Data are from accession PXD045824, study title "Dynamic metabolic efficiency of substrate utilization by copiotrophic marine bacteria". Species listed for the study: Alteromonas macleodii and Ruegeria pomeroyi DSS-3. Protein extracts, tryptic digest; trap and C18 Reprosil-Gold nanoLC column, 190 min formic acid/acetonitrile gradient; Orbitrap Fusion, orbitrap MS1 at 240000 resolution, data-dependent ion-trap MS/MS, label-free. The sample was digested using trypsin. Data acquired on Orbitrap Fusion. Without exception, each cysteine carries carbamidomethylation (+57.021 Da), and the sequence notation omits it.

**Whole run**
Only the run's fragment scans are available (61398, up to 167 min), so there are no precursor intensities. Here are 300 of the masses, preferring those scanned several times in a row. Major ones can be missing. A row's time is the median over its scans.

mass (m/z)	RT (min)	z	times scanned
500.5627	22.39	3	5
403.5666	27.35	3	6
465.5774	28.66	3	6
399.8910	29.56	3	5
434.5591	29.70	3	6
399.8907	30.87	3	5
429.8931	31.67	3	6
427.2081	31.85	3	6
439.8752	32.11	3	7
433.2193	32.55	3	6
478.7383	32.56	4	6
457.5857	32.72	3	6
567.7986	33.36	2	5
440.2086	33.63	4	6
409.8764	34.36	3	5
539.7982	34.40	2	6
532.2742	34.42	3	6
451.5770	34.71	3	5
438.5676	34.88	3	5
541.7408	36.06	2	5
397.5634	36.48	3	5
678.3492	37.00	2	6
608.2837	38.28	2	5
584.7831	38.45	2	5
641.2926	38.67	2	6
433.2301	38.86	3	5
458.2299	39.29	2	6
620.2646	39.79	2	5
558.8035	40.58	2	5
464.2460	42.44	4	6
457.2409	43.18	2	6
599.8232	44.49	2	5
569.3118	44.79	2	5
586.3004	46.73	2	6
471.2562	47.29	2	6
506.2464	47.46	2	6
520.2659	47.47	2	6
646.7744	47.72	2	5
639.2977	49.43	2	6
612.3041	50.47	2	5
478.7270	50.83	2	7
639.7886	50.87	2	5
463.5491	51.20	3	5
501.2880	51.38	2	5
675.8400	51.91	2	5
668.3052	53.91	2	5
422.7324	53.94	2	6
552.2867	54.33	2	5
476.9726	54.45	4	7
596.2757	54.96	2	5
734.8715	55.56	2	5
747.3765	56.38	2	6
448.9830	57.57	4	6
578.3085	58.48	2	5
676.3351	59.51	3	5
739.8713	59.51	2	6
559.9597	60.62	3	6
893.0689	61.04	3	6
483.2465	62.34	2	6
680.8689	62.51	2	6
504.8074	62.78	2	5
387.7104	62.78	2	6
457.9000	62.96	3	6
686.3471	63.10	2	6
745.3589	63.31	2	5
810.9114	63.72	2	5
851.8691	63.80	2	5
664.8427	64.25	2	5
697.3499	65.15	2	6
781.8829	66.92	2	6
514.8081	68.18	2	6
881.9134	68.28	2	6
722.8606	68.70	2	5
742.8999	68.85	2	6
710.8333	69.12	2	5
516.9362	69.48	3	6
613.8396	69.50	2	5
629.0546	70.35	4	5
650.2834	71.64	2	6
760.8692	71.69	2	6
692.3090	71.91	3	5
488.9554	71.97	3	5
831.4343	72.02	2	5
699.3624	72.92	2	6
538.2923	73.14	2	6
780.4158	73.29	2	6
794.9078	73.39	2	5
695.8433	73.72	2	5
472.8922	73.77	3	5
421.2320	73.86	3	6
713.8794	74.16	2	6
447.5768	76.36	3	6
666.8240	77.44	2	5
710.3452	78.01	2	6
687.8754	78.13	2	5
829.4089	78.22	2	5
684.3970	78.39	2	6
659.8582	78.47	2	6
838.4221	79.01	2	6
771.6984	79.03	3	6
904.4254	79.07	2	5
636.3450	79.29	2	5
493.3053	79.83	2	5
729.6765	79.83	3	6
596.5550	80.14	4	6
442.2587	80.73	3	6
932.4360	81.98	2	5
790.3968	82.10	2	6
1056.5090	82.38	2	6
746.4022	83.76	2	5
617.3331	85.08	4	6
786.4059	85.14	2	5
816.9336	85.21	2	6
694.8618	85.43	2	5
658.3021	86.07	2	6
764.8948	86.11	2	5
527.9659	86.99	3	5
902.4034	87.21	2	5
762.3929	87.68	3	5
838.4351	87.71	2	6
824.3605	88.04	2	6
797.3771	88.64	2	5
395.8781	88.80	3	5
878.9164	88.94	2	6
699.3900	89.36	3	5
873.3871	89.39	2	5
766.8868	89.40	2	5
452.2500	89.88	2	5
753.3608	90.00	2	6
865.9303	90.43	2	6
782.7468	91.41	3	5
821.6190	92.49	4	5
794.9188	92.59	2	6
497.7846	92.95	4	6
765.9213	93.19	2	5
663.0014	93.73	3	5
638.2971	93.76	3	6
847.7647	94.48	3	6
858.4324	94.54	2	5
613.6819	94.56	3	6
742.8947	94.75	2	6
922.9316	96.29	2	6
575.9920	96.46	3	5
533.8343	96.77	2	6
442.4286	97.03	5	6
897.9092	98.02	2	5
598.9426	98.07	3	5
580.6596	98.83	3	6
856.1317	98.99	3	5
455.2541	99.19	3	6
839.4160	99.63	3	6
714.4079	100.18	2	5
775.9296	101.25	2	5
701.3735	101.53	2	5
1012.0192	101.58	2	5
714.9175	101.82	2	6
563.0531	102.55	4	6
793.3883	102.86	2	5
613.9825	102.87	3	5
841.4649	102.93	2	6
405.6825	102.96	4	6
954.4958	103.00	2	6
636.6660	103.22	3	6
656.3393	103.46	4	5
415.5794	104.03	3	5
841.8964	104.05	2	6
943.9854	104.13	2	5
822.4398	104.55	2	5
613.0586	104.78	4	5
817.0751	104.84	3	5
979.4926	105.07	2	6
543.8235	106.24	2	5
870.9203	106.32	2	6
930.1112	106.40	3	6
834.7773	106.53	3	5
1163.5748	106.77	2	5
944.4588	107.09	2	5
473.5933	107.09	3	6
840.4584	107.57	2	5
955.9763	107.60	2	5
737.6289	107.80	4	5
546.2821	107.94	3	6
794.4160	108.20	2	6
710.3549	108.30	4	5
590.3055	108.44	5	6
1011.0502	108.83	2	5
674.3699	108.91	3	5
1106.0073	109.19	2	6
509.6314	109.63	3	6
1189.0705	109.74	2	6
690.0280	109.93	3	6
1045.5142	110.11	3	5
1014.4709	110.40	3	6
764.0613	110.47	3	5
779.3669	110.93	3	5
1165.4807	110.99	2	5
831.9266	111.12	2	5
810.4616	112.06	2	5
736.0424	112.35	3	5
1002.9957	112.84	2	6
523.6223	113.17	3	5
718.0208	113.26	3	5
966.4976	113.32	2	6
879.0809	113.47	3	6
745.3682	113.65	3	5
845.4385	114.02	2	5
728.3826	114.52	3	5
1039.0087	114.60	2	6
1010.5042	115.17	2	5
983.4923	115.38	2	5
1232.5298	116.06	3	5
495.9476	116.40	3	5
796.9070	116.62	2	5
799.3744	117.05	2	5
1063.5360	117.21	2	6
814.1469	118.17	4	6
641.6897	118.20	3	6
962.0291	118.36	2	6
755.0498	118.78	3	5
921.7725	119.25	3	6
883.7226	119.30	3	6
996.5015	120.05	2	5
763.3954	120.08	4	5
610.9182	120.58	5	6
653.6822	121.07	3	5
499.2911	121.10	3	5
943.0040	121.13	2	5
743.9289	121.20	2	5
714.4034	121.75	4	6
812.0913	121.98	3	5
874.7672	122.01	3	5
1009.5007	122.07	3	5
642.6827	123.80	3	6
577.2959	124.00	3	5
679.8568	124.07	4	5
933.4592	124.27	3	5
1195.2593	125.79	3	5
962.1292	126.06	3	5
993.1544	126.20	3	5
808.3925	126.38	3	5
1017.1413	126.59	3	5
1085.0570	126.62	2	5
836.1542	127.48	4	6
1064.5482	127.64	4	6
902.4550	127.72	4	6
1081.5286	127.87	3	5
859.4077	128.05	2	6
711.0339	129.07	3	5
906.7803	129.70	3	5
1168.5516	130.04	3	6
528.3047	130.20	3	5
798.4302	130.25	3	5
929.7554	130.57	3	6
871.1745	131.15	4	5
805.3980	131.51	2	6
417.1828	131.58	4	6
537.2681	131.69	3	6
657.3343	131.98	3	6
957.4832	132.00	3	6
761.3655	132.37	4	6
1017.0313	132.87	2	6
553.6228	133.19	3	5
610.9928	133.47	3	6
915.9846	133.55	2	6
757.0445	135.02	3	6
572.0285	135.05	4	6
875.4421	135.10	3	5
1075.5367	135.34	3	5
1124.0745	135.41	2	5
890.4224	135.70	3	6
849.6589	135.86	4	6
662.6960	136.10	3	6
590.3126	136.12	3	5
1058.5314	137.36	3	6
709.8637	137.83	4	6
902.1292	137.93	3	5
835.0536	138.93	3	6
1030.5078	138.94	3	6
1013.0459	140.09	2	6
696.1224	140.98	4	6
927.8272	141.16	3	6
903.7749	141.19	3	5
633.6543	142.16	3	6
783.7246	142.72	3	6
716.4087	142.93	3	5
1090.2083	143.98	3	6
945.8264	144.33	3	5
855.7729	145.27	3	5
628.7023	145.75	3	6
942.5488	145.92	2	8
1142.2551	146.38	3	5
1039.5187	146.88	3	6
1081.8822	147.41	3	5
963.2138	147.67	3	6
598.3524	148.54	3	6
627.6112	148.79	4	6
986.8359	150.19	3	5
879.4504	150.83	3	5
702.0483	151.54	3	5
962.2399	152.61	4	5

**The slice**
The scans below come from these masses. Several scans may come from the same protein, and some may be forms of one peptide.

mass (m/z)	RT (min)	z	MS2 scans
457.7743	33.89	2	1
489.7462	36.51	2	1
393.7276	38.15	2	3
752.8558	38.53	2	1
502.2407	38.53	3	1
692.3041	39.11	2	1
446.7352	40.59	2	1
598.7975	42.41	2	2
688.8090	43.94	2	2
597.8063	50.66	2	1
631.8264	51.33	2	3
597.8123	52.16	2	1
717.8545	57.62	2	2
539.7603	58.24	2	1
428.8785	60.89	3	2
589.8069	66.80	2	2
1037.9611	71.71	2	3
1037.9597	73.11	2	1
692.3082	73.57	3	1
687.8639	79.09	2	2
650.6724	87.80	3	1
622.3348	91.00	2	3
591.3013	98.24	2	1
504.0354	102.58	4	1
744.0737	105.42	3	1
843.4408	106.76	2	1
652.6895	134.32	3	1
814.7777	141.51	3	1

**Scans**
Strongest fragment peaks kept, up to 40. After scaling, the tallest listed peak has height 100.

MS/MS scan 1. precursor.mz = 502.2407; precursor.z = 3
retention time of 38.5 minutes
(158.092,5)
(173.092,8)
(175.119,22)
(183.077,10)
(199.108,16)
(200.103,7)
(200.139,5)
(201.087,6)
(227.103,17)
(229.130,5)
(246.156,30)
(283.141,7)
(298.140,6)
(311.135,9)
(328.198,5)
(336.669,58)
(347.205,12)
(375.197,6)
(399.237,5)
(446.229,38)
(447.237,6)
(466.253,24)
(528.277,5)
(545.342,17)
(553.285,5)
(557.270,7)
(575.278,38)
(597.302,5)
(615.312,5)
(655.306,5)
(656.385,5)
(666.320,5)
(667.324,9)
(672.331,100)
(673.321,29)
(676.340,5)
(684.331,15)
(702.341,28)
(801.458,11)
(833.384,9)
Possible peptides:
* KAQAESSMPEAEAR, 99%
Protein: Efflux transporter, RND family, MFP subunit (SPO2331, Q5LR01)
Marked peaks:
mz,ion
158.092,y1-NH3
173.092,internal AE-CO
175.119,y1
183.077,internal AE-H2O
199.108,internal PE-CO
200.103,internal AQ
200.139,b2
201.087,internal AE
227.103,internal PE
229.130,y2-NH3
246.156,y2
298.140,internal PEA
328.198,b3
336.669,y6++
375.197,y3
399.237,b4
528.277,b5
557.270,y5-H2O
575.278,y5
597.302,b6-H2O
615.312,b6
655.306,y6-NH3
672.331,y6
684.331,b7-H2O
702.341,b7
833.384,b8

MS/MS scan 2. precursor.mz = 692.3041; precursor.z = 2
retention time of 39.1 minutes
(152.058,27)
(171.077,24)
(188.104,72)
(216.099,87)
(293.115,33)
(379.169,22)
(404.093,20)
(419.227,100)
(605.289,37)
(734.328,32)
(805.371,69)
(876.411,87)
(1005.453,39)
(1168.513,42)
Possible peptides:
* NTYEAAEADSGQK, 99%
Protein: Enoyl-CoA hydratase/isomerase family protein (SPO3700, Q5LM64)
Marked peaks:
mz,ion
188.104,a2
216.099,b2
293.115,internal YE
379.169,b3
419.227,y4
605.289,y6
734.328,y7
805.371,y8
876.411,y9
1005.453,y10
1168.513,y11

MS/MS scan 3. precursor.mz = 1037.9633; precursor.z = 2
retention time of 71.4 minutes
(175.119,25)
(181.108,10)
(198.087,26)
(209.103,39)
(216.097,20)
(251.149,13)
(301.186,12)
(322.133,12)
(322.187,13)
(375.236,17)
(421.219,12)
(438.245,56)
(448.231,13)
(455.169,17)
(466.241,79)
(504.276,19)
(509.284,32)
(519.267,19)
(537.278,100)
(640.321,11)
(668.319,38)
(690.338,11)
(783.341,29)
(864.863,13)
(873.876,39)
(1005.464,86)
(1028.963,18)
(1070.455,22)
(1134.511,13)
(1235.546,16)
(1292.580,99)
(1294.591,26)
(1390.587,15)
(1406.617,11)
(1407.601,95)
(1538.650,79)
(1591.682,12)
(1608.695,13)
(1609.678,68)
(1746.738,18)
Possible peptides:
* GSALHAMNGTEPSMGEESIR selected as M+1, 90%
Protein: Elongation factor Tu (tuf1, Q5LMR5)
Marked peaks:
mz,ion
175.119,y1
181.108,internal HA-CO
198.087,b3-H2O
209.103,internal HA
216.097,b3
251.149,internal LH
322.187,internal ALH
375.236,y3
438.245,a5
448.231,b5-H2O
466.241,b5
504.276,y4
509.284,a6
519.267,b6-H2O
537.278,b6
640.321,a7
668.319,b7
690.338,y6
864.863,y16-NH3++
1005.464,y9
1028.963,precursor-NH3++
1134.511,y10
1235.546,y11
1292.580,y12
1406.617,y13
1591.682,y15-NH3
1608.695,y15

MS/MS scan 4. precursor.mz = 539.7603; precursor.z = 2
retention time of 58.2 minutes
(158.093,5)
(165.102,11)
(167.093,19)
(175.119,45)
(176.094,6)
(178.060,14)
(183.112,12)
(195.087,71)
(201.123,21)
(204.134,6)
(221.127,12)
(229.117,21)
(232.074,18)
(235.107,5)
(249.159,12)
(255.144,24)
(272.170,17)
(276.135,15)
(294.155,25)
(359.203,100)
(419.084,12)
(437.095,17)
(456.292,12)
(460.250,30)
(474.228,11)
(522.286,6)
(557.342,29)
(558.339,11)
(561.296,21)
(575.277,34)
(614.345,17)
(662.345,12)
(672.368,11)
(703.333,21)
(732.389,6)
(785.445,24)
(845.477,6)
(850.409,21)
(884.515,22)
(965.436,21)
Possible peptides:
* IDFQTDPSR, 99%
Protein: Enoyl-CoA hydratase/isomerase family protein (SPO3700, Q5LM64)
Marked peaks:
mz,ion
158.093,y1-NH3
175.119,y1
201.123,a2
229.117,b2
359.203,y3
474.228,y4
575.277,y5
703.333,y6
850.409,y7
965.436,y8

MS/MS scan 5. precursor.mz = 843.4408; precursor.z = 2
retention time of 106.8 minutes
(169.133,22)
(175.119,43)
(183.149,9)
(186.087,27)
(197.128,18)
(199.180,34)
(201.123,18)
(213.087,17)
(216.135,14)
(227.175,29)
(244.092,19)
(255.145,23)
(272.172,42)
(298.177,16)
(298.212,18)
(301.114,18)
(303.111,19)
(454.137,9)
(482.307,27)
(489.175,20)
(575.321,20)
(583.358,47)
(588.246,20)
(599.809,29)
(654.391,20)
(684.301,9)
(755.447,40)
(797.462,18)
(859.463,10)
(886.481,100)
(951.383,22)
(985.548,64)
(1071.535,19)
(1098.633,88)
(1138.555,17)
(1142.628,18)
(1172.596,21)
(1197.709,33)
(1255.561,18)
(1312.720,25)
Possible peptides:
* GMNADVLVMTATPIPR, 99%
Protein: ATP-dependent DNA helicase RecG (recG, Q5LST5)
Marked peaks:
mz,ion
175.119,y1
186.087,internal NA
255.145,y2-NH3
272.172,y2
301.114,internal NAD
303.111,b3
482.307,y4
489.175,b5
583.358,y5
588.246,b6
654.391,y6
684.301,b7-NH3
755.447,y7
886.481,y8
985.548,y9
1098.633,y10
1197.709,y11
1312.720,y12

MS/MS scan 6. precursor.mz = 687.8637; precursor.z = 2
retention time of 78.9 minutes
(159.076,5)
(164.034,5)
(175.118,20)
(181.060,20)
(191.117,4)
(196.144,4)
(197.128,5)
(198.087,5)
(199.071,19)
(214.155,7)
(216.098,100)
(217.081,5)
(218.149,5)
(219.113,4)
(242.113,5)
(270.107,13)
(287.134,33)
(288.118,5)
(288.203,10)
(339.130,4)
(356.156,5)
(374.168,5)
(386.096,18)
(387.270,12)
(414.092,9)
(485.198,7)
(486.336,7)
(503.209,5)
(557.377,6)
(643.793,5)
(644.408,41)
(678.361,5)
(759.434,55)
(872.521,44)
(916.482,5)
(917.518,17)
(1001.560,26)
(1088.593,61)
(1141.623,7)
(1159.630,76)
Possible peptides:
* SQASEIDSAVVLR, 99%
Protein: Efflux transporter, RND family, MFP subunit (SPO2331, Q5LR01)
Marked peaks:
mz,ion
159.076,internal AS
175.118,y1
198.087,b2-H2O
199.071,b2-NH3
216.098,b2
217.081,internal SE
270.107,b3-NH3
287.134,b3
288.118,internal ASE
288.203,y2
356.156,b4-H2O
374.168,b4
387.270,y3
485.198,b5-H2O
486.336,y4
503.209,b5
557.377,y5
644.408,y6
759.434,y7
872.521,y8
1001.560,y9
1088.593,y10
1141.623,y11-H2O
1159.630,y11

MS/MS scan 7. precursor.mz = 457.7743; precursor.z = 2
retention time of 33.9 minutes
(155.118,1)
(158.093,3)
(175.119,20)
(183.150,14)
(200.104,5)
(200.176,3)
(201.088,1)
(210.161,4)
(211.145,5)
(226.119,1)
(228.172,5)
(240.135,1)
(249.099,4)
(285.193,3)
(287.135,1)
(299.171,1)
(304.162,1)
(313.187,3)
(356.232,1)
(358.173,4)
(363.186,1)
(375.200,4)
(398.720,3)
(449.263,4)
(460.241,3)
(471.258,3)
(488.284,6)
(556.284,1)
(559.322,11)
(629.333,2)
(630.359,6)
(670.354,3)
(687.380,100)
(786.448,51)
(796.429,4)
Possible peptides:
* KVGAAIAER, 99%
Protein: Large ribosomal subunit protein uL18 (rplR, Q5LW42)
Marked peaks:
mz,ion
158.093,y1-NH3
175.119,y1
200.104,internal GAA
200.176,a2
201.088,internal AE
210.161,b2-H2O
211.145,b2-NH3
228.172,b2
285.193,b3
287.135,y2-NH3
299.171,internal VGAA
304.162,y2
313.187,internal GAAI
356.232,b4
358.173,y3-NH3
375.200,y3
449.263,precursor-NH3++
471.258,y4-NH3
488.284,y4
559.322,y5
630.359,y6
670.354,y7-NH3
687.380,y7
786.448,y8

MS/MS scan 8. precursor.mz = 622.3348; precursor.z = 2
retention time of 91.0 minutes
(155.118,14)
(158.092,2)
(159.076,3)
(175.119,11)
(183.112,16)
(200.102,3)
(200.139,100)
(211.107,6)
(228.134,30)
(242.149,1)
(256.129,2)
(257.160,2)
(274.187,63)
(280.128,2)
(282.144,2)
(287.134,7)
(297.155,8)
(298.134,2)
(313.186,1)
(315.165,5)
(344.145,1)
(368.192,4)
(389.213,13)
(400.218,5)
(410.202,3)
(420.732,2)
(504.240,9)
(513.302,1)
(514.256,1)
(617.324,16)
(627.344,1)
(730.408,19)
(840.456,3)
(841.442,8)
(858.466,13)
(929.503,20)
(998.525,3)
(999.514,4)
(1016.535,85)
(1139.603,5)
Possible peptides:
* NISAQLIDDVR, 99%
Protein: Large ribosomal subunit protein uL18 (rplR, Q5LW42)
Marked peaks:
mz,ion
158.092,y1-NH3
159.076,internal SA
175.119,y1
200.102,internal AQ
200.139,a2
211.107,b2-NH3
228.134,b2
242.149,internal QL
257.160,y2-NH3
274.187,y2
287.134,internal SAQ
297.155,b3-H2O
313.186,internal AQL
315.165,b3
344.145,internal IDD
368.192,b4-H2O
389.213,y3
400.218,internal ISAQ
420.732,y7-H2O++
504.240,y4
514.256,b5
617.324,y5
627.344,b6
730.408,y6
840.456,y7-H2O
841.442,y7-NH3
858.466,y7
929.503,y8
998.525,y9-H2O
999.514,y9-NH3
1016.535,y9

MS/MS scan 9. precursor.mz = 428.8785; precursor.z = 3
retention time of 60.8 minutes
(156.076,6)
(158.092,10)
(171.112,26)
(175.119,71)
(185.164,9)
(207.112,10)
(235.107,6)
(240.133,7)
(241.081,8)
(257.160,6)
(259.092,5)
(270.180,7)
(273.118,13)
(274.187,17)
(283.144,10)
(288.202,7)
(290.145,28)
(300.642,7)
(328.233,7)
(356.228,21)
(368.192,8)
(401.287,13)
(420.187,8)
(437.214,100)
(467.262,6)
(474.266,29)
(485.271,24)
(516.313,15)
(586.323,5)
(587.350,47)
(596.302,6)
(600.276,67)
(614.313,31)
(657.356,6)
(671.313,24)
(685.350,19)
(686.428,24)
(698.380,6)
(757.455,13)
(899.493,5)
Possible peptides:
* KAGVEEAYFDR, 99%
Protein: Large ribosomal subunit protein uL18 (rplR, Q5LW42)
Marked peaks:
mz,ion
158.092,y1-NH3
175.119,y1
207.112,internal AY-CO
235.107,internal AY
240.133,b3-NH3
241.081,internal EE-H2O
257.160,b3
259.092,internal EE
273.118,y2-NH3
290.145,y2
300.642,y4++
328.233,a4
356.228,b4
420.187,y3-NH3
437.214,y3
467.262,b5-H2O
485.271,b5
596.302,b6-H2O
600.276,y4
614.313,b6
657.356,a7
671.313,y5
685.350,b7

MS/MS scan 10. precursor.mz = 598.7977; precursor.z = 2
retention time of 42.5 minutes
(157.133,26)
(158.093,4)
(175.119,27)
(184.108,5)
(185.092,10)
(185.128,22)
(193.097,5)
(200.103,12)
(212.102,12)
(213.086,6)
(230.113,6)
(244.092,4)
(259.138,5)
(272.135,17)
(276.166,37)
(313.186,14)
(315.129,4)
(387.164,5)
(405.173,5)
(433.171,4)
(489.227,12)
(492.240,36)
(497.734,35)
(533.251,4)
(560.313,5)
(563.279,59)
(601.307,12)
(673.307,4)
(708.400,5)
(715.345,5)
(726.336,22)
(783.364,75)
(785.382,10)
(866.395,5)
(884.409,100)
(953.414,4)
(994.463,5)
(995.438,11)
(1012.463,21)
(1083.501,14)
Possible peptides:
* LAQTGYASETR, 99%
Protein: Efflux transporter, RND family, MFP subunit (SPO2331, Q5LR01)
Marked peaks:
mz,ion
157.133,a2
158.093,y1-NH3
175.119,y1
185.128,b2
200.103,internal AQ
212.102,internal QT-H2O
230.113,internal QT
259.138,y2-NH3
276.166,y2
313.186,b3
492.240,y4
497.734,y9-H2O++
533.251,y10-H2O++
563.279,y5
726.336,y6
783.364,y7
866.395,y8-H2O
884.409,y8
994.463,y9-H2O
995.438,y9-NH3
1012.463,y9
1083.501,y10

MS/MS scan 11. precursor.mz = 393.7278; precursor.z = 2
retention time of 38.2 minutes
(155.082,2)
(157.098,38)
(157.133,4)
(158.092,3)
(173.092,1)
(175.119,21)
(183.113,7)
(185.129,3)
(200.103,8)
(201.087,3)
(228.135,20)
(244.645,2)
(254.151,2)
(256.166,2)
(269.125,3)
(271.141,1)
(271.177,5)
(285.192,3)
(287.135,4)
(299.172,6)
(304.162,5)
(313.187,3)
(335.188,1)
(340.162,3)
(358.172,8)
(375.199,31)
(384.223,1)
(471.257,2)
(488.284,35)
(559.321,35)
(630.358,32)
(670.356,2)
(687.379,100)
Against scan 7, the neutral mass is about 128.09 Da lighter. Recurring here: that scan's y1, y2, y3, y4, y5, y6 and y7. Moved by the same mass: scan 7's b3 to 157.098 (b2 here), b4 to 228.135 (b3 here).
Possible peptides:
* VGAAIAER, 99%
Protein: Large ribosomal subunit protein uL18 (rplR, Q5LW42)
Marked peaks:
mz,ion
157.098,b2
157.133,internal AI-CO
158.092,y1-NH3
173.092,internal AE-CO
175.119,y1
185.129,internal AI
200.103,internal GAA
201.087,internal AE
228.135,b3
244.645,y4++
256.166,internal AAI
271.177,a4
287.135,y2-NH3
299.172,b4
304.162,y2
313.187,internal GAAI
335.188,y7-H2O++
358.172,y3-NH3
375.199,y3
471.257,y4-NH3
488.284,y4
559.321,y5
630.358,y6
670.356,y7-NH3
687.379,y7

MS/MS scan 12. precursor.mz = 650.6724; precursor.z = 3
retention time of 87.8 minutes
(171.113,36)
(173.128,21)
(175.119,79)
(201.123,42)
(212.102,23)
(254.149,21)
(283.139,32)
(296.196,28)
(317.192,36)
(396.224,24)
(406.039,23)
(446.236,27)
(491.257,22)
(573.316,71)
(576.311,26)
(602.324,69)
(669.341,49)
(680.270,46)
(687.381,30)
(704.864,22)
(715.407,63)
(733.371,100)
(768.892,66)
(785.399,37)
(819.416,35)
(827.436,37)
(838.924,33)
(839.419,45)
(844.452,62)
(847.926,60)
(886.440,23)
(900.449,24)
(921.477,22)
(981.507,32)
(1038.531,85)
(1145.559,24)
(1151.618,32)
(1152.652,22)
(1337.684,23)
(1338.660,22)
Possible peptides:
* AALGTAGAGELGHELGVEAAR, 99%
Protein: PolyA polymerase family protein (SPO0026, Q5LWH5)
Marked peaks:
mz,ion
171.113,internal LG
175.119,y1
317.192,y3
396.224,b5-H2O
446.236,y4
491.257,y9++
576.311,y11++
602.324,y6
669.341,y13++
704.864,y14++
715.407,y7
733.371,y15++
768.892,y16++
819.416,y17++
838.924,y18-H2O++
839.419,y18-NH3++
844.452,y8
847.926,y18++
981.507,y9
1038.531,y10
1151.618,y11
1337.684,y13

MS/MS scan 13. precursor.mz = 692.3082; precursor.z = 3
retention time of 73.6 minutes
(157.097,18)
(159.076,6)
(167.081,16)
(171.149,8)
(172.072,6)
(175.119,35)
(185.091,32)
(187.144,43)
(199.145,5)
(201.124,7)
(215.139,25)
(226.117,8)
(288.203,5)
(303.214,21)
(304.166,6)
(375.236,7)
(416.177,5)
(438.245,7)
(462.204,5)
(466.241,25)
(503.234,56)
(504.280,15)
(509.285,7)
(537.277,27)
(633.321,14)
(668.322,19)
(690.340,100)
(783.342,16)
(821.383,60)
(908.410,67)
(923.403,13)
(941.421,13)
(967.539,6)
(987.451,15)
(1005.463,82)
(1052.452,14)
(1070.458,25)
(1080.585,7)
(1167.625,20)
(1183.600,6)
Possible peptides: unassigned

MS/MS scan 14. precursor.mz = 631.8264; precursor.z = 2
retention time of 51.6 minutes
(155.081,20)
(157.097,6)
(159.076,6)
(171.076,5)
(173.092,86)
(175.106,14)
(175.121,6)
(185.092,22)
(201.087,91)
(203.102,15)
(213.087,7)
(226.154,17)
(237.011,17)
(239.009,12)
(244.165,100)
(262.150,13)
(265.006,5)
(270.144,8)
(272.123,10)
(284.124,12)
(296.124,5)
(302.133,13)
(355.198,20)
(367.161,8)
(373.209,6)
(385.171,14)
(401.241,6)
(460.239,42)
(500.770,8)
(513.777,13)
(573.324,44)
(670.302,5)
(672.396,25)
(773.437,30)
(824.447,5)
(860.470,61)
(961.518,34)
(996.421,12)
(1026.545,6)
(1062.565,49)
Possible peptides:
* AETTSTVISEPK, 99%
Protein: Efflux transporter, RND family, MFP subunit (SPO2331, Q5LR01)
Marked peaks:
mz,ion
173.092,a2
175.106,internal TT-CO
185.092,internal TT-H2O
201.087,b2
203.102,internal TT
226.154,y2-H2O
244.165,y2
284.124,b3-H2O
302.133,b3
355.198,y3-H2O
373.209,y3
385.171,b4-H2O
401.241,internal STVI
460.239,y4
573.324,y5
672.396,y6
773.437,y7
860.470,y8
961.518,y9
1062.565,y10

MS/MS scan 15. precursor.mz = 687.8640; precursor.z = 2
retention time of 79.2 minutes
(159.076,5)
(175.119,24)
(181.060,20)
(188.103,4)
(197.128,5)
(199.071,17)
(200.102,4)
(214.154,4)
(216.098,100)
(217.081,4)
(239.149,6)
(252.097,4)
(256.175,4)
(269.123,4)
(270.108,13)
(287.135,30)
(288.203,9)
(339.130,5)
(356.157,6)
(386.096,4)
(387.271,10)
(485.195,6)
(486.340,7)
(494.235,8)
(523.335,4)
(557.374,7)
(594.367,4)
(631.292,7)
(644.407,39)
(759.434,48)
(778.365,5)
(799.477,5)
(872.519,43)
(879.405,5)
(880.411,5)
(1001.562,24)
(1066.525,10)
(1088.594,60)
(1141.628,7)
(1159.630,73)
The same precursor as scan 6 and at about the same time. The peaks in common include scan 6's y4, y5, y6, y7, y8, y9, y10 and y11.
Possible peptides:
* SQASEIDSAVVLR, 99%
Protein: Efflux transporter, RND family, MFP subunit (SPO2331, Q5LR01)
Marked peaks:
mz,ion
159.076,internal AS
175.119,y1
188.103,a2
199.071,b2-NH3
200.102,internal QA
216.098,b2
217.081,internal SE
269.123,b3-H2O
270.108,b3-NH3
287.135,b3
288.203,y2
356.157,b4-H2O
387.271,y3
485.195,b5-H2O
486.340,y4
557.374,y5
644.407,y6
759.434,y7
872.519,y8
1001.562,y9
1088.594,y10
1141.628,y11-H2O
1159.630,y11
Probably co-isolated: VRPAVAQDGGDITFHGFDR, 3+, precursor 686.68. Ions: b2 256.175, y4 494.235, b5 523.335, b6 594.367, y5 631.292, y6 778.365, y7 879.405, b11 1066.525

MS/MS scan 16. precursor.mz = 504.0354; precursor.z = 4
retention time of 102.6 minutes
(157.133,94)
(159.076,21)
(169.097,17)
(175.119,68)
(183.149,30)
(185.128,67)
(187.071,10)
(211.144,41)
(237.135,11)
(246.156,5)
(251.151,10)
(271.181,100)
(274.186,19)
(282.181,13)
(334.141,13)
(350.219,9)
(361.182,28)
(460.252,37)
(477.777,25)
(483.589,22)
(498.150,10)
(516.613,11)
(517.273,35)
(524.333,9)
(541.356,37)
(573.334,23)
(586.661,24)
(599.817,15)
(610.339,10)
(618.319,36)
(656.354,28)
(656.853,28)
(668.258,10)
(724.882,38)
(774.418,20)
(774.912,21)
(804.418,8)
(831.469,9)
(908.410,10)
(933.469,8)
Possible peptides:
* ALAPLVHLEDGLGADPIRR, 99%
Protein: PolyA polymerase family protein (SPO0026, Q5LWH5)
Marked peaks:
mz,ion
157.133,a2
159.076,internal AD-CO
169.097,internal AP
175.119,y1
183.149,internal PL-CO
185.128,b2
187.071,internal AD
211.144,internal PL
237.135,internal VH
251.151,internal HL
271.181,y4++
282.181,internal LAP
350.219,internal LVH
477.777,y9++
483.589,y13+++
516.613,y14+++
524.333,y4-NH3
541.356,y4
586.661,y16+++
599.817,y11++
610.339,y17+++
656.354,y12++
656.853,y12++ isotope
724.882,y13++
774.418,y14++

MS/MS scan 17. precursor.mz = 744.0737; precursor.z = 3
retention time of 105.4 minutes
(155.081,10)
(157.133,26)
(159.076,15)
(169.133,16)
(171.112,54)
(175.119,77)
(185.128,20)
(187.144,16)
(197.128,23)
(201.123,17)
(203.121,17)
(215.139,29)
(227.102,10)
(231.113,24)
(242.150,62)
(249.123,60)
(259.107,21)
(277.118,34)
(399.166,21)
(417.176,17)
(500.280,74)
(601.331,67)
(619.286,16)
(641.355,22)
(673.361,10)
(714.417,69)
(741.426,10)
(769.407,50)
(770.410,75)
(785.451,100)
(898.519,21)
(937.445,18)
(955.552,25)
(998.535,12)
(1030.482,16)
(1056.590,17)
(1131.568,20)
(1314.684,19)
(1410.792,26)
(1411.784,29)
Possible peptides:
* EFASASVKPSGLTGIALTPLDR, 90%
Protein: Enoyl-CoA hydratase/isomerase family protein (SPO3700, Q5LM64)
Marked peaks:
mz,ion
157.133,internal IA-CO
159.076,internal AS
171.112,internal GL
175.119,y1
185.128,internal IA
187.144,internal LT-CO
197.128,internal LT-H2O
215.139,internal LT
242.150,internal GIA
249.123,a2
259.107,b2-H2O
277.118,b2
417.176,b4-H2O
500.280,y4
601.331,y5
714.417,y6
785.451,y7
898.519,y8
955.552,y9
1056.590,y10
1314.684,b14-H2O
1410.792,y14
1411.784,y14 isotope

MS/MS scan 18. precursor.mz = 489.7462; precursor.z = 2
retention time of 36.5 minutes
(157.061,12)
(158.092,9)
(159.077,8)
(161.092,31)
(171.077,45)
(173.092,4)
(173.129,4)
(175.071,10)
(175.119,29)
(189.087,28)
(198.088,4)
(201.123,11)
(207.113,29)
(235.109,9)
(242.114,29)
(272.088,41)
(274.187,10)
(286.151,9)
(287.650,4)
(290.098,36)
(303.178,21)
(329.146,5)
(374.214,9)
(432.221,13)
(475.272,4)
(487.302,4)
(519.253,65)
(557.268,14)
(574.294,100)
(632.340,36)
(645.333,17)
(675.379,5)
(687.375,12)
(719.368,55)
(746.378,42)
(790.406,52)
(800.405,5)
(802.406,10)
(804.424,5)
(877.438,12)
Possible peptides:
* TSASLSEAGR, 99%
Protein: Transcriptional regulator RtcR (rtcR, Q5LWU7)
Marked peaks:
mz,ion
158.092,y1-NH3
159.077,internal SA
161.092,a2
171.077,b2-H2O
173.129,internal SL-CO
175.119,y1
189.087,b2
201.123,internal SL
242.114,b3-H2O
286.151,y3-NH3
303.178,y3
329.146,b4-H2O
432.221,y4
519.253,y5
632.340,y6
719.368,y7
790.406,y8
877.438,y9

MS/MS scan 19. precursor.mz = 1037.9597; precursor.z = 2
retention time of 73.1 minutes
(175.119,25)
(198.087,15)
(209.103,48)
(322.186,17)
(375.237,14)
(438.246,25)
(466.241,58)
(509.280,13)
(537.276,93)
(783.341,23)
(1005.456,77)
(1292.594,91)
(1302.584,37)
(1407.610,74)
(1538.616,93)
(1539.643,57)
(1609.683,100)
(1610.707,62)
Possible peptides: unidentified

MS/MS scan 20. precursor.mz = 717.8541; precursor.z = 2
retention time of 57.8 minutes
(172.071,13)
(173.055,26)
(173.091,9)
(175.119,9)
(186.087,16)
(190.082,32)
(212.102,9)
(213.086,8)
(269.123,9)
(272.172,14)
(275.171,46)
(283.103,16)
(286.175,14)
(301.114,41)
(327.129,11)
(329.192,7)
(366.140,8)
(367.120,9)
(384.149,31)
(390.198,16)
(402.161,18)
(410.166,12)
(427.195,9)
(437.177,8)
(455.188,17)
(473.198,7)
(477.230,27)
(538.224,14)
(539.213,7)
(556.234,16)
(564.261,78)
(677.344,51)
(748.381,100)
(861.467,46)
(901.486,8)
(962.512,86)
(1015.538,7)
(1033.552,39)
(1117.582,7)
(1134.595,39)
Possible peptides:
* DGQTATIAISSDGAK, 99%
Protein: Efflux transporter, RND family, MFP subunit (SPO2331, Q5LR01)
Marked peaks:
mz,ion
173.055,b2
173.091,internal TA
186.087,internal GQ
275.171,y3
283.103,b3-H2O
286.175,internal ATI
301.114,b3
384.149,b4-H2O
390.198,y4
402.161,b4
455.188,b5-H2O
473.198,b5
477.230,y5
556.234,b6-H2O
564.261,y6
677.344,y7
748.381,y8
861.467,y9
962.512,y10
1015.538,y11-H2O
1033.552,y11
1134.595,y12

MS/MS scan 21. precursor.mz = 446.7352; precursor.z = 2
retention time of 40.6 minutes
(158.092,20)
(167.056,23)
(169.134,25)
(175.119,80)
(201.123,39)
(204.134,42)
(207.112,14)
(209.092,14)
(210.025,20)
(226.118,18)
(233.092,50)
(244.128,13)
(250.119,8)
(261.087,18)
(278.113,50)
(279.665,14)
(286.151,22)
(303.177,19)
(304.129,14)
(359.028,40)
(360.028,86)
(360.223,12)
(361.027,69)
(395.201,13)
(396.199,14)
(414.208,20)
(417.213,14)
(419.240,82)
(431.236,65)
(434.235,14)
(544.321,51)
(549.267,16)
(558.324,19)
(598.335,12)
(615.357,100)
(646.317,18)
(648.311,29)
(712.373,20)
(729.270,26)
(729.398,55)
Possible peptides:
* YNALQQR, 99%
Protein: Transcriptional regulator RtcR (rtcR, Q5LWU7)
Marked peaks:
mz,ion
158.092,y1-NH3
175.119,y1
250.119,a2
261.087,b2-NH3
278.113,b2
286.151,y2-NH3
303.177,y2
414.208,y3-NH3
431.236,y3
544.321,y4
598.335,y5-NH3
615.357,y5
712.373,y6-NH3
729.398,y6

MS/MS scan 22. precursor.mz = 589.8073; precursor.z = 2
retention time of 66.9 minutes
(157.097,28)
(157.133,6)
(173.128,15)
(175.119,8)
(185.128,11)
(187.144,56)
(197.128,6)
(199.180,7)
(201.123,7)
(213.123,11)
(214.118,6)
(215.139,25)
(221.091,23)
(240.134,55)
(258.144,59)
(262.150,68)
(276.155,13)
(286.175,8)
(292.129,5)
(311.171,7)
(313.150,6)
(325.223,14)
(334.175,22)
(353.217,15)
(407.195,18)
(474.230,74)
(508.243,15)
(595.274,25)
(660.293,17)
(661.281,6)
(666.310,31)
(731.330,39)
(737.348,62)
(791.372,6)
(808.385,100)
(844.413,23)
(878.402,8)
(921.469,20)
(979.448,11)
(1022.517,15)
Possible peptides:
* GVTLAAASTMEK, 99%
Protein: Large ribosomal subunit protein uL18 (rplR, Q5LW42)
Marked peaks:
mz,ion
157.097,b2
157.133,internal LA-CO
173.128,internal VT-CO
185.128,internal LA
187.144,internal TL-CO
197.128,internal TL-H2O
201.123,internal VT
214.118,internal AAA
215.139,internal TL
240.134,b3-H2O
258.144,b3
276.155,y2
286.175,internal TLA
353.217,b4-H2O
407.195,y3
508.243,y4
595.274,y5
666.310,y6
737.348,y7
808.385,y8
921.469,y9
1022.517,y10
Probably co-isolated: YGIIAADPDSR, 2+, precursor 589.29. Ions: y1 175.119, b2 221.091, y2 262.150, b3 334.175, y4 474.230, y6 660.293, y7 731.330, y8 844.413

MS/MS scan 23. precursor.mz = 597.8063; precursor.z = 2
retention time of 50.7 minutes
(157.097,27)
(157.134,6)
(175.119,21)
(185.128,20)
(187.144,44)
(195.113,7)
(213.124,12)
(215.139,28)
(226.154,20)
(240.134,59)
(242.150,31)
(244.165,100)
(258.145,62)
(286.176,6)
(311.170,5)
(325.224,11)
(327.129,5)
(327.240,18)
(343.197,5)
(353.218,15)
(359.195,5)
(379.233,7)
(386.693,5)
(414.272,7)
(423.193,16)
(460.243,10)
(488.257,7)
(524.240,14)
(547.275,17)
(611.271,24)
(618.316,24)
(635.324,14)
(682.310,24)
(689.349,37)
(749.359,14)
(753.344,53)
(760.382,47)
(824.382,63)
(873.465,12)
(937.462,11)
Relative to scan 22, this peptide measures about 16.00 Da heavier. The peaks in common include scan 22's b2 and b3. Moved by the same mass: scan 22's y3 to 423.193, y4 to 524.240, y5 to 611.271, y6 to 682.310, y7 to 753.344.
Possible peptides:
* GVTLAAASTM(ox)EK, 99%
Protein: Large ribosomal subunit protein uL18 (rplR, Q5LW42)
Marked peaks:
mz,ion
157.097,b2
157.134,internal LA-CO
185.128,internal LA
187.144,internal TL-CO
215.139,internal TL
240.134,b3-H2O
258.145,b3
286.176,internal TLA
353.218,b4-H2O
359.195,y3-CH4SO
423.193,y3
460.243,y4-CH4SO
524.240,y4
547.275,y5-CH4SO
611.271,y5
682.310,y6
689.349,y7-CH4SO
753.344,y7
760.382,y8-CH4SO
824.382,y8
873.465,y9-CH4SO
937.462,y9

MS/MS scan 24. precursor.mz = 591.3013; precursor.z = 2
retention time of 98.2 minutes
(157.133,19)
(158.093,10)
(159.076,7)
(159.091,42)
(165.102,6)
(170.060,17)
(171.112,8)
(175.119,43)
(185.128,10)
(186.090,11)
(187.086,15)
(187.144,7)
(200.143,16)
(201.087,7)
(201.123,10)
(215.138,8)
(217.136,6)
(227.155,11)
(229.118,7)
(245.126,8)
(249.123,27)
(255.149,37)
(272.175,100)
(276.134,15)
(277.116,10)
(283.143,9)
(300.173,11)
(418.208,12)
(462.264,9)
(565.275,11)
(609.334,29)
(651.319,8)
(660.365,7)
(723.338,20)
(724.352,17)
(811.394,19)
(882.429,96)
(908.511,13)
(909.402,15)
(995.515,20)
Possible peptides:
* WIASDFSLSR, 99%
Protein: PolyA polymerase family protein (SPO0026, Q5LWH5)
Marked peaks:
mz,ion
157.133,internal IA-CO
158.093,y1-NH3
159.076,internal AS
159.091,imm W
175.119,y1
185.128,internal IA
201.123,internal SL
245.126,y2-NH3
272.175,a2
300.173,b2
462.264,y4
609.334,y5
811.394,y7
882.429,y8
995.515,y9
Probably co-isolated: AAFQMLAQGEGTFQDR, 3+, precursor 590.61. Ions: b4 418.208, y4 565.275, y6 723.338, y8 909.402

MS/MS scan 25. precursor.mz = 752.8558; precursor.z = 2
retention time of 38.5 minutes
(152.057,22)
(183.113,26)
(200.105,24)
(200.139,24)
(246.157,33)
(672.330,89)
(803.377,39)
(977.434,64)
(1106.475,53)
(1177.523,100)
Same neutral mass as scan 1, in a different charge state and at about the same time. The peaks in common include scan 1's b2, y2 and y6.
Possible peptides:
* KAQAESSMPEAEAR, 99%
Protein: Efflux transporter, RND family, MFP subunit (SPO2331, Q5LR01)
Marked peaks:
mz,ion
183.113,b2-NH3
200.105,internal AQ
200.139,b2
246.157,y2
672.330,y6
803.377,y7
977.434,y9
1106.475,y10
1177.523,y11

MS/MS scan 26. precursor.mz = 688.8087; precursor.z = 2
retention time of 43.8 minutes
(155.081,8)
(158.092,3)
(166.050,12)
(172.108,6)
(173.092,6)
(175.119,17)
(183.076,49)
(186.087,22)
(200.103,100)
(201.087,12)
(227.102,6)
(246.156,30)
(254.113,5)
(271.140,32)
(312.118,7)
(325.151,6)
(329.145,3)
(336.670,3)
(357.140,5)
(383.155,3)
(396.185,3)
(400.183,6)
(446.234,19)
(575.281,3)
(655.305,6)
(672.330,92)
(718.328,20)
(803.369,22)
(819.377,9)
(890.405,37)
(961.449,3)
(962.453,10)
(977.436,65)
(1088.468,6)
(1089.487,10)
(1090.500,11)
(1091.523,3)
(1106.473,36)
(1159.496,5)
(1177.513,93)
Compared with scan 25, the neutral mass is about 128.09 Da lighter. Shared peaks include that scan's y2, y6, y7, y9, y10 and y11.
Possible peptides:
* AQAESSMPEAEAR, 99%
Protein: Efflux transporter, RND family, MFP subunit (SPO2331, Q5LR01)
Marked peaks:
mz,ion
158.092,y1-NH3
172.108,a2
173.092,internal AE-CO
175.119,y1
183.076,b2-NH3
200.103,b2
201.087,internal AE
227.102,internal PE
246.156,y2
254.113,b3-NH3
271.140,b3
329.145,internal QAE
336.670,y6++
383.155,b4-NH3
400.183,b4
446.234,y4
575.281,y5
655.305,y6-NH3
672.330,y6
803.369,y7
890.405,y8
977.436,y9
1088.468,y10-H2O
1106.473,y10
1159.496,y11-H2O
1177.513,y11

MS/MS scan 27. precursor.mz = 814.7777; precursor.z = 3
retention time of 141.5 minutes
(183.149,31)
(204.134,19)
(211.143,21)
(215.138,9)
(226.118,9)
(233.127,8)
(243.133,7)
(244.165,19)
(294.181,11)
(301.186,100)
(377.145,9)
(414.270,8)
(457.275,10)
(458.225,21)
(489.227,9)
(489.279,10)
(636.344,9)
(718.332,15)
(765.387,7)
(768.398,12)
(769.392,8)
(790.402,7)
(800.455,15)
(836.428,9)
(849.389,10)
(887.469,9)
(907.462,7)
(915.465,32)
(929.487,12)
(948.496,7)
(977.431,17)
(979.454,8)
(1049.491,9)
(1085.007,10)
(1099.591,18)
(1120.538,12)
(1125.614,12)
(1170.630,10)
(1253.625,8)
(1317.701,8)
Possible peptides:
* SGRPEQLFPLFAGLETLEGVGPK, 90%
Protein: ATP-dependent DNA helicase RecG (recG, Q5LST5)
Marked peaks:
mz,ion
183.149,internal PL-CO
211.143,internal PL
215.138,internal TL
243.133,internal LE
244.165,y2
301.186,y3
457.275,y5
768.398,b7
800.455,y8
887.469,a8
915.465,b8
929.487,y9
1099.591,y11
1125.614,b10
1170.630,y12
1317.701,y13
Probably co-isolated: DKVDPYMQPLYDALNDFLPGK, 3+, precursor 813.73. Ions: y2 204.134, y4 414.270, b4 458.225, y7 790.402, b8 977.431

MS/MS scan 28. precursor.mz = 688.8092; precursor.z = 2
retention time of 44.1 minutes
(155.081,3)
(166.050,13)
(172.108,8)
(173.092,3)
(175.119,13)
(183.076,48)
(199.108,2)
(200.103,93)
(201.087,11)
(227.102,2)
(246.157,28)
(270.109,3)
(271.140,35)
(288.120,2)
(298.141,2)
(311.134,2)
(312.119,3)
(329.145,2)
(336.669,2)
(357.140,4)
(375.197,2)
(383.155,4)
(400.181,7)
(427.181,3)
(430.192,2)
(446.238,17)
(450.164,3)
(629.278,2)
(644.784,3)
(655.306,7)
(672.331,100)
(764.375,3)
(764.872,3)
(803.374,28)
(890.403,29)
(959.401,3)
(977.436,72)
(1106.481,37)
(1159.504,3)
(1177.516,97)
Same precursor as scan 26 and at about the same time. The peaks in common include scan 26's y4, y6, y6++, y7, y8, y9, y10 and y11.
Possible peptides:
* AQAESSMPEAEAR, 99%
Protein: Efflux transporter, RND family, MFP subunit (SPO2331, Q5LR01)
Marked peaks:
mz,ion
172.108,a2
173.092,internal AE-CO
175.119,y1
183.076,b2-NH3
199.108,internal PE-CO
200.103,b2
201.087,internal AE
227.102,internal PE
246.157,y2
270.109,internal AES-H2O
271.140,b3
288.120,internal AES
298.141,internal PEA
311.134,internal QAE-H2O
329.145,internal QAE
336.669,y6++
375.197,y3
383.155,b4-NH3
400.181,b4
427.181,internal PEAE
446.238,y4
644.784,y12-NH3++
655.306,y6-NH3
672.331,y6
803.374,y7
890.403,y8
977.436,y9
1106.481,y10
1159.504,y11-H2O
1177.516,y11

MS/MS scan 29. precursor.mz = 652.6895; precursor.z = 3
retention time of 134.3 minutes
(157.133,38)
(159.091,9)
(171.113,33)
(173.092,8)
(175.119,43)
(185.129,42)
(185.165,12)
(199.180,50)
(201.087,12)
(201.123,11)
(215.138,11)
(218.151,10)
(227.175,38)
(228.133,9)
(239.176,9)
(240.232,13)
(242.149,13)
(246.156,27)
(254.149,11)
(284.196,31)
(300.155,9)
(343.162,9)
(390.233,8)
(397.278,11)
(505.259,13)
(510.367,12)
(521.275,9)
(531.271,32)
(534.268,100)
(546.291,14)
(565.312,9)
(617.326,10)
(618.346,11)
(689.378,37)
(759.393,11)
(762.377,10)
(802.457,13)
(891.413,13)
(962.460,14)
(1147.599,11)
Possible peptides:
* LLIGILGNQAAEIDPFDR selected as M+1, 75%
* LLIGILGN(deam)QAAEIDPFDR, 10%
Protein: Transcriptional regulator RtcR (rtcR, Q5LWU7)
Marked peaks for the first candidate:
mz,ion
175.119,y1
199.180,a2
227.175,b2
284.196,internal LIG
397.278,b4
510.367,b5
534.268,y4
762.377,y6
891.413,y7
962.460,y8

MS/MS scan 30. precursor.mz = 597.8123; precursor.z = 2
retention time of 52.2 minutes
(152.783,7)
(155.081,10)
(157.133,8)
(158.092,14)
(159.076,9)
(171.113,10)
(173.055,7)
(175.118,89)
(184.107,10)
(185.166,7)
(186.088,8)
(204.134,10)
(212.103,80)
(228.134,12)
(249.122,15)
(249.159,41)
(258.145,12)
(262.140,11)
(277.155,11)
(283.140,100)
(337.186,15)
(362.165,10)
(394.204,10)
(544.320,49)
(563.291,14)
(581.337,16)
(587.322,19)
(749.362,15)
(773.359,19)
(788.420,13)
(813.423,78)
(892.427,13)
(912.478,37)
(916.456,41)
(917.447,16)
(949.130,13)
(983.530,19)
Possible peptides:
* PNAVGPDGALQR, 85%
Protein: Enoyl-CoA hydratase/isomerase family protein (SPO3700, Q5LM64)
Marked peaks:
mz,ion
155.081,internal GP
158.092,y1-NH3
171.113,internal AV
173.055,internal DG
175.118,y1
184.107,a2
186.088,internal NA
212.103,b2
228.134,internal AVG
283.140,b3
544.320,y5
813.423,y8
912.478,y9
983.530,y10

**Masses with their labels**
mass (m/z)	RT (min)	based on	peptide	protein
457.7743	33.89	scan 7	KVGAAIAER	rplR
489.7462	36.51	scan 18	TSASLSEAGR	rtcR
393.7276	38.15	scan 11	VGAAIAER	rplR
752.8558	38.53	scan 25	KAQAESSMPEAEAR	Efflux transporter, RND family, MFP subunit (Q5LR01)
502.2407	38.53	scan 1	KAQAESSMPEAEAR	Efflux transporter, RND family, MFP subunit (Q5LR01)
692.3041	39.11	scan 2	NTYEAAEADSGQK	Enoyl-CoA hydratase/isomerase family protein (Q5LM64)
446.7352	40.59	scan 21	YNALQQR	rtcR
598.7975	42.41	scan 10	LAQTGYASETR	Efflux transporter, RND family, MFP subunit (Q5LR01)
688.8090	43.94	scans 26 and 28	AQAESSMPEAEAR	Efflux transporter, RND family, MFP subunit (Q5LR01)
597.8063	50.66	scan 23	GVTLAAASTM(ox)EK	rplR
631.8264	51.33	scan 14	AETTSTVISEPK	Efflux transporter, RND family, MFP subunit (Q5LR01)
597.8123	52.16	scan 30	PNAVGPDGALQR	Enoyl-CoA hydratase/isomerase family protein (Q5LM64)
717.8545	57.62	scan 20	DGQTATIAISSDGAK	Efflux transporter, RND family, MFP subunit (Q5LR01)
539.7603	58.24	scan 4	IDFQTDPSR	Enoyl-CoA hydratase/isomerase family protein (Q5LM64)
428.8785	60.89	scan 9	KAGVEEAYFDR	rplR
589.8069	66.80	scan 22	GVTLAAASTMEK	rplR
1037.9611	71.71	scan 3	GSALHAMNGTEPSMGEESIR selected as M+1	tuf1
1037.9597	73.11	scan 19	unassigned	-
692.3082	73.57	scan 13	unassigned	-
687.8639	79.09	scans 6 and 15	SQASEIDSAVVLR	Efflux transporter, RND family, MFP subunit (Q5LR01)
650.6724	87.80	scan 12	AALGTAGAGELGHELGVEAAR	PolyA polymerase family protein (Q5LWH5)
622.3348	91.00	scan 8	NISAQLIDDVR	rplR
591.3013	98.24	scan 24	WIASDFSLSR	PolyA polymerase family protein (Q5LWH5)
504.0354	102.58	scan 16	ALAPLVHLEDGLGADPIRR	PolyA polymerase family protein (Q5LWH5)
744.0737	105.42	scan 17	EFASASVKPSGLTGIALTPLDR	Enoyl-CoA hydratase/isomerase family protein (Q5LM64)
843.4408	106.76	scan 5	GMNADVLVMTATPIPR	recG
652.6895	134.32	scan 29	LLIGILGNQAAEIDPFDR selected as M+1 (uncertain)	rtcR
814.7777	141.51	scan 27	SGRPEQLFPLFAGLETLEGVGPK	recG

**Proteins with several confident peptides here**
- Scans 1, 6, 10, 14, 15, 20, 25, 26 and 28: 6 peptides of Efflux transporter, RND family, MFP subunit (SPO2331, Q5LR01). These scans cover residues 87-99, 112-123, 154-167, 188-198 and 343-357 of its 434 residues.
- Scans 2, 4, 17 and 30: 4 peptides of Enoyl-CoA hydratase/isomerase family protein (SPO3700, Q5LM64). These scans cover residues 5-13, 113-125, 229-250 and 528-539 of its 553 residues.
- Scans 5 and 27: 2 peptides of ATP-dependent DNA helicase RecG (recG, Q5LST5). These scans cover residues 2-24 and 413-428 of its 696 residues.
- Scans 7, 8, 9, 11, 22 and 23: 5 peptides of Large ribosomal subunit protein uL18 (rplR, Q5LW42). These scans cover residues 38-60, 75-83 and 86-96 of its 119 residues.
- Scans 12, 16 and 24: 3 peptides of PolyA polymerase family protein (SPO0026, Q5LWH5). These scans cover residues 243-261, 290-310 and 367-376 of its 384 residues.
- Scans 18, 21 and 29: 3 peptides of Transcriptional regulator RtcR (rtcR, Q5LWU7). These scans cover residues 156-162, 450-467 and 479-488 of its 523 residues.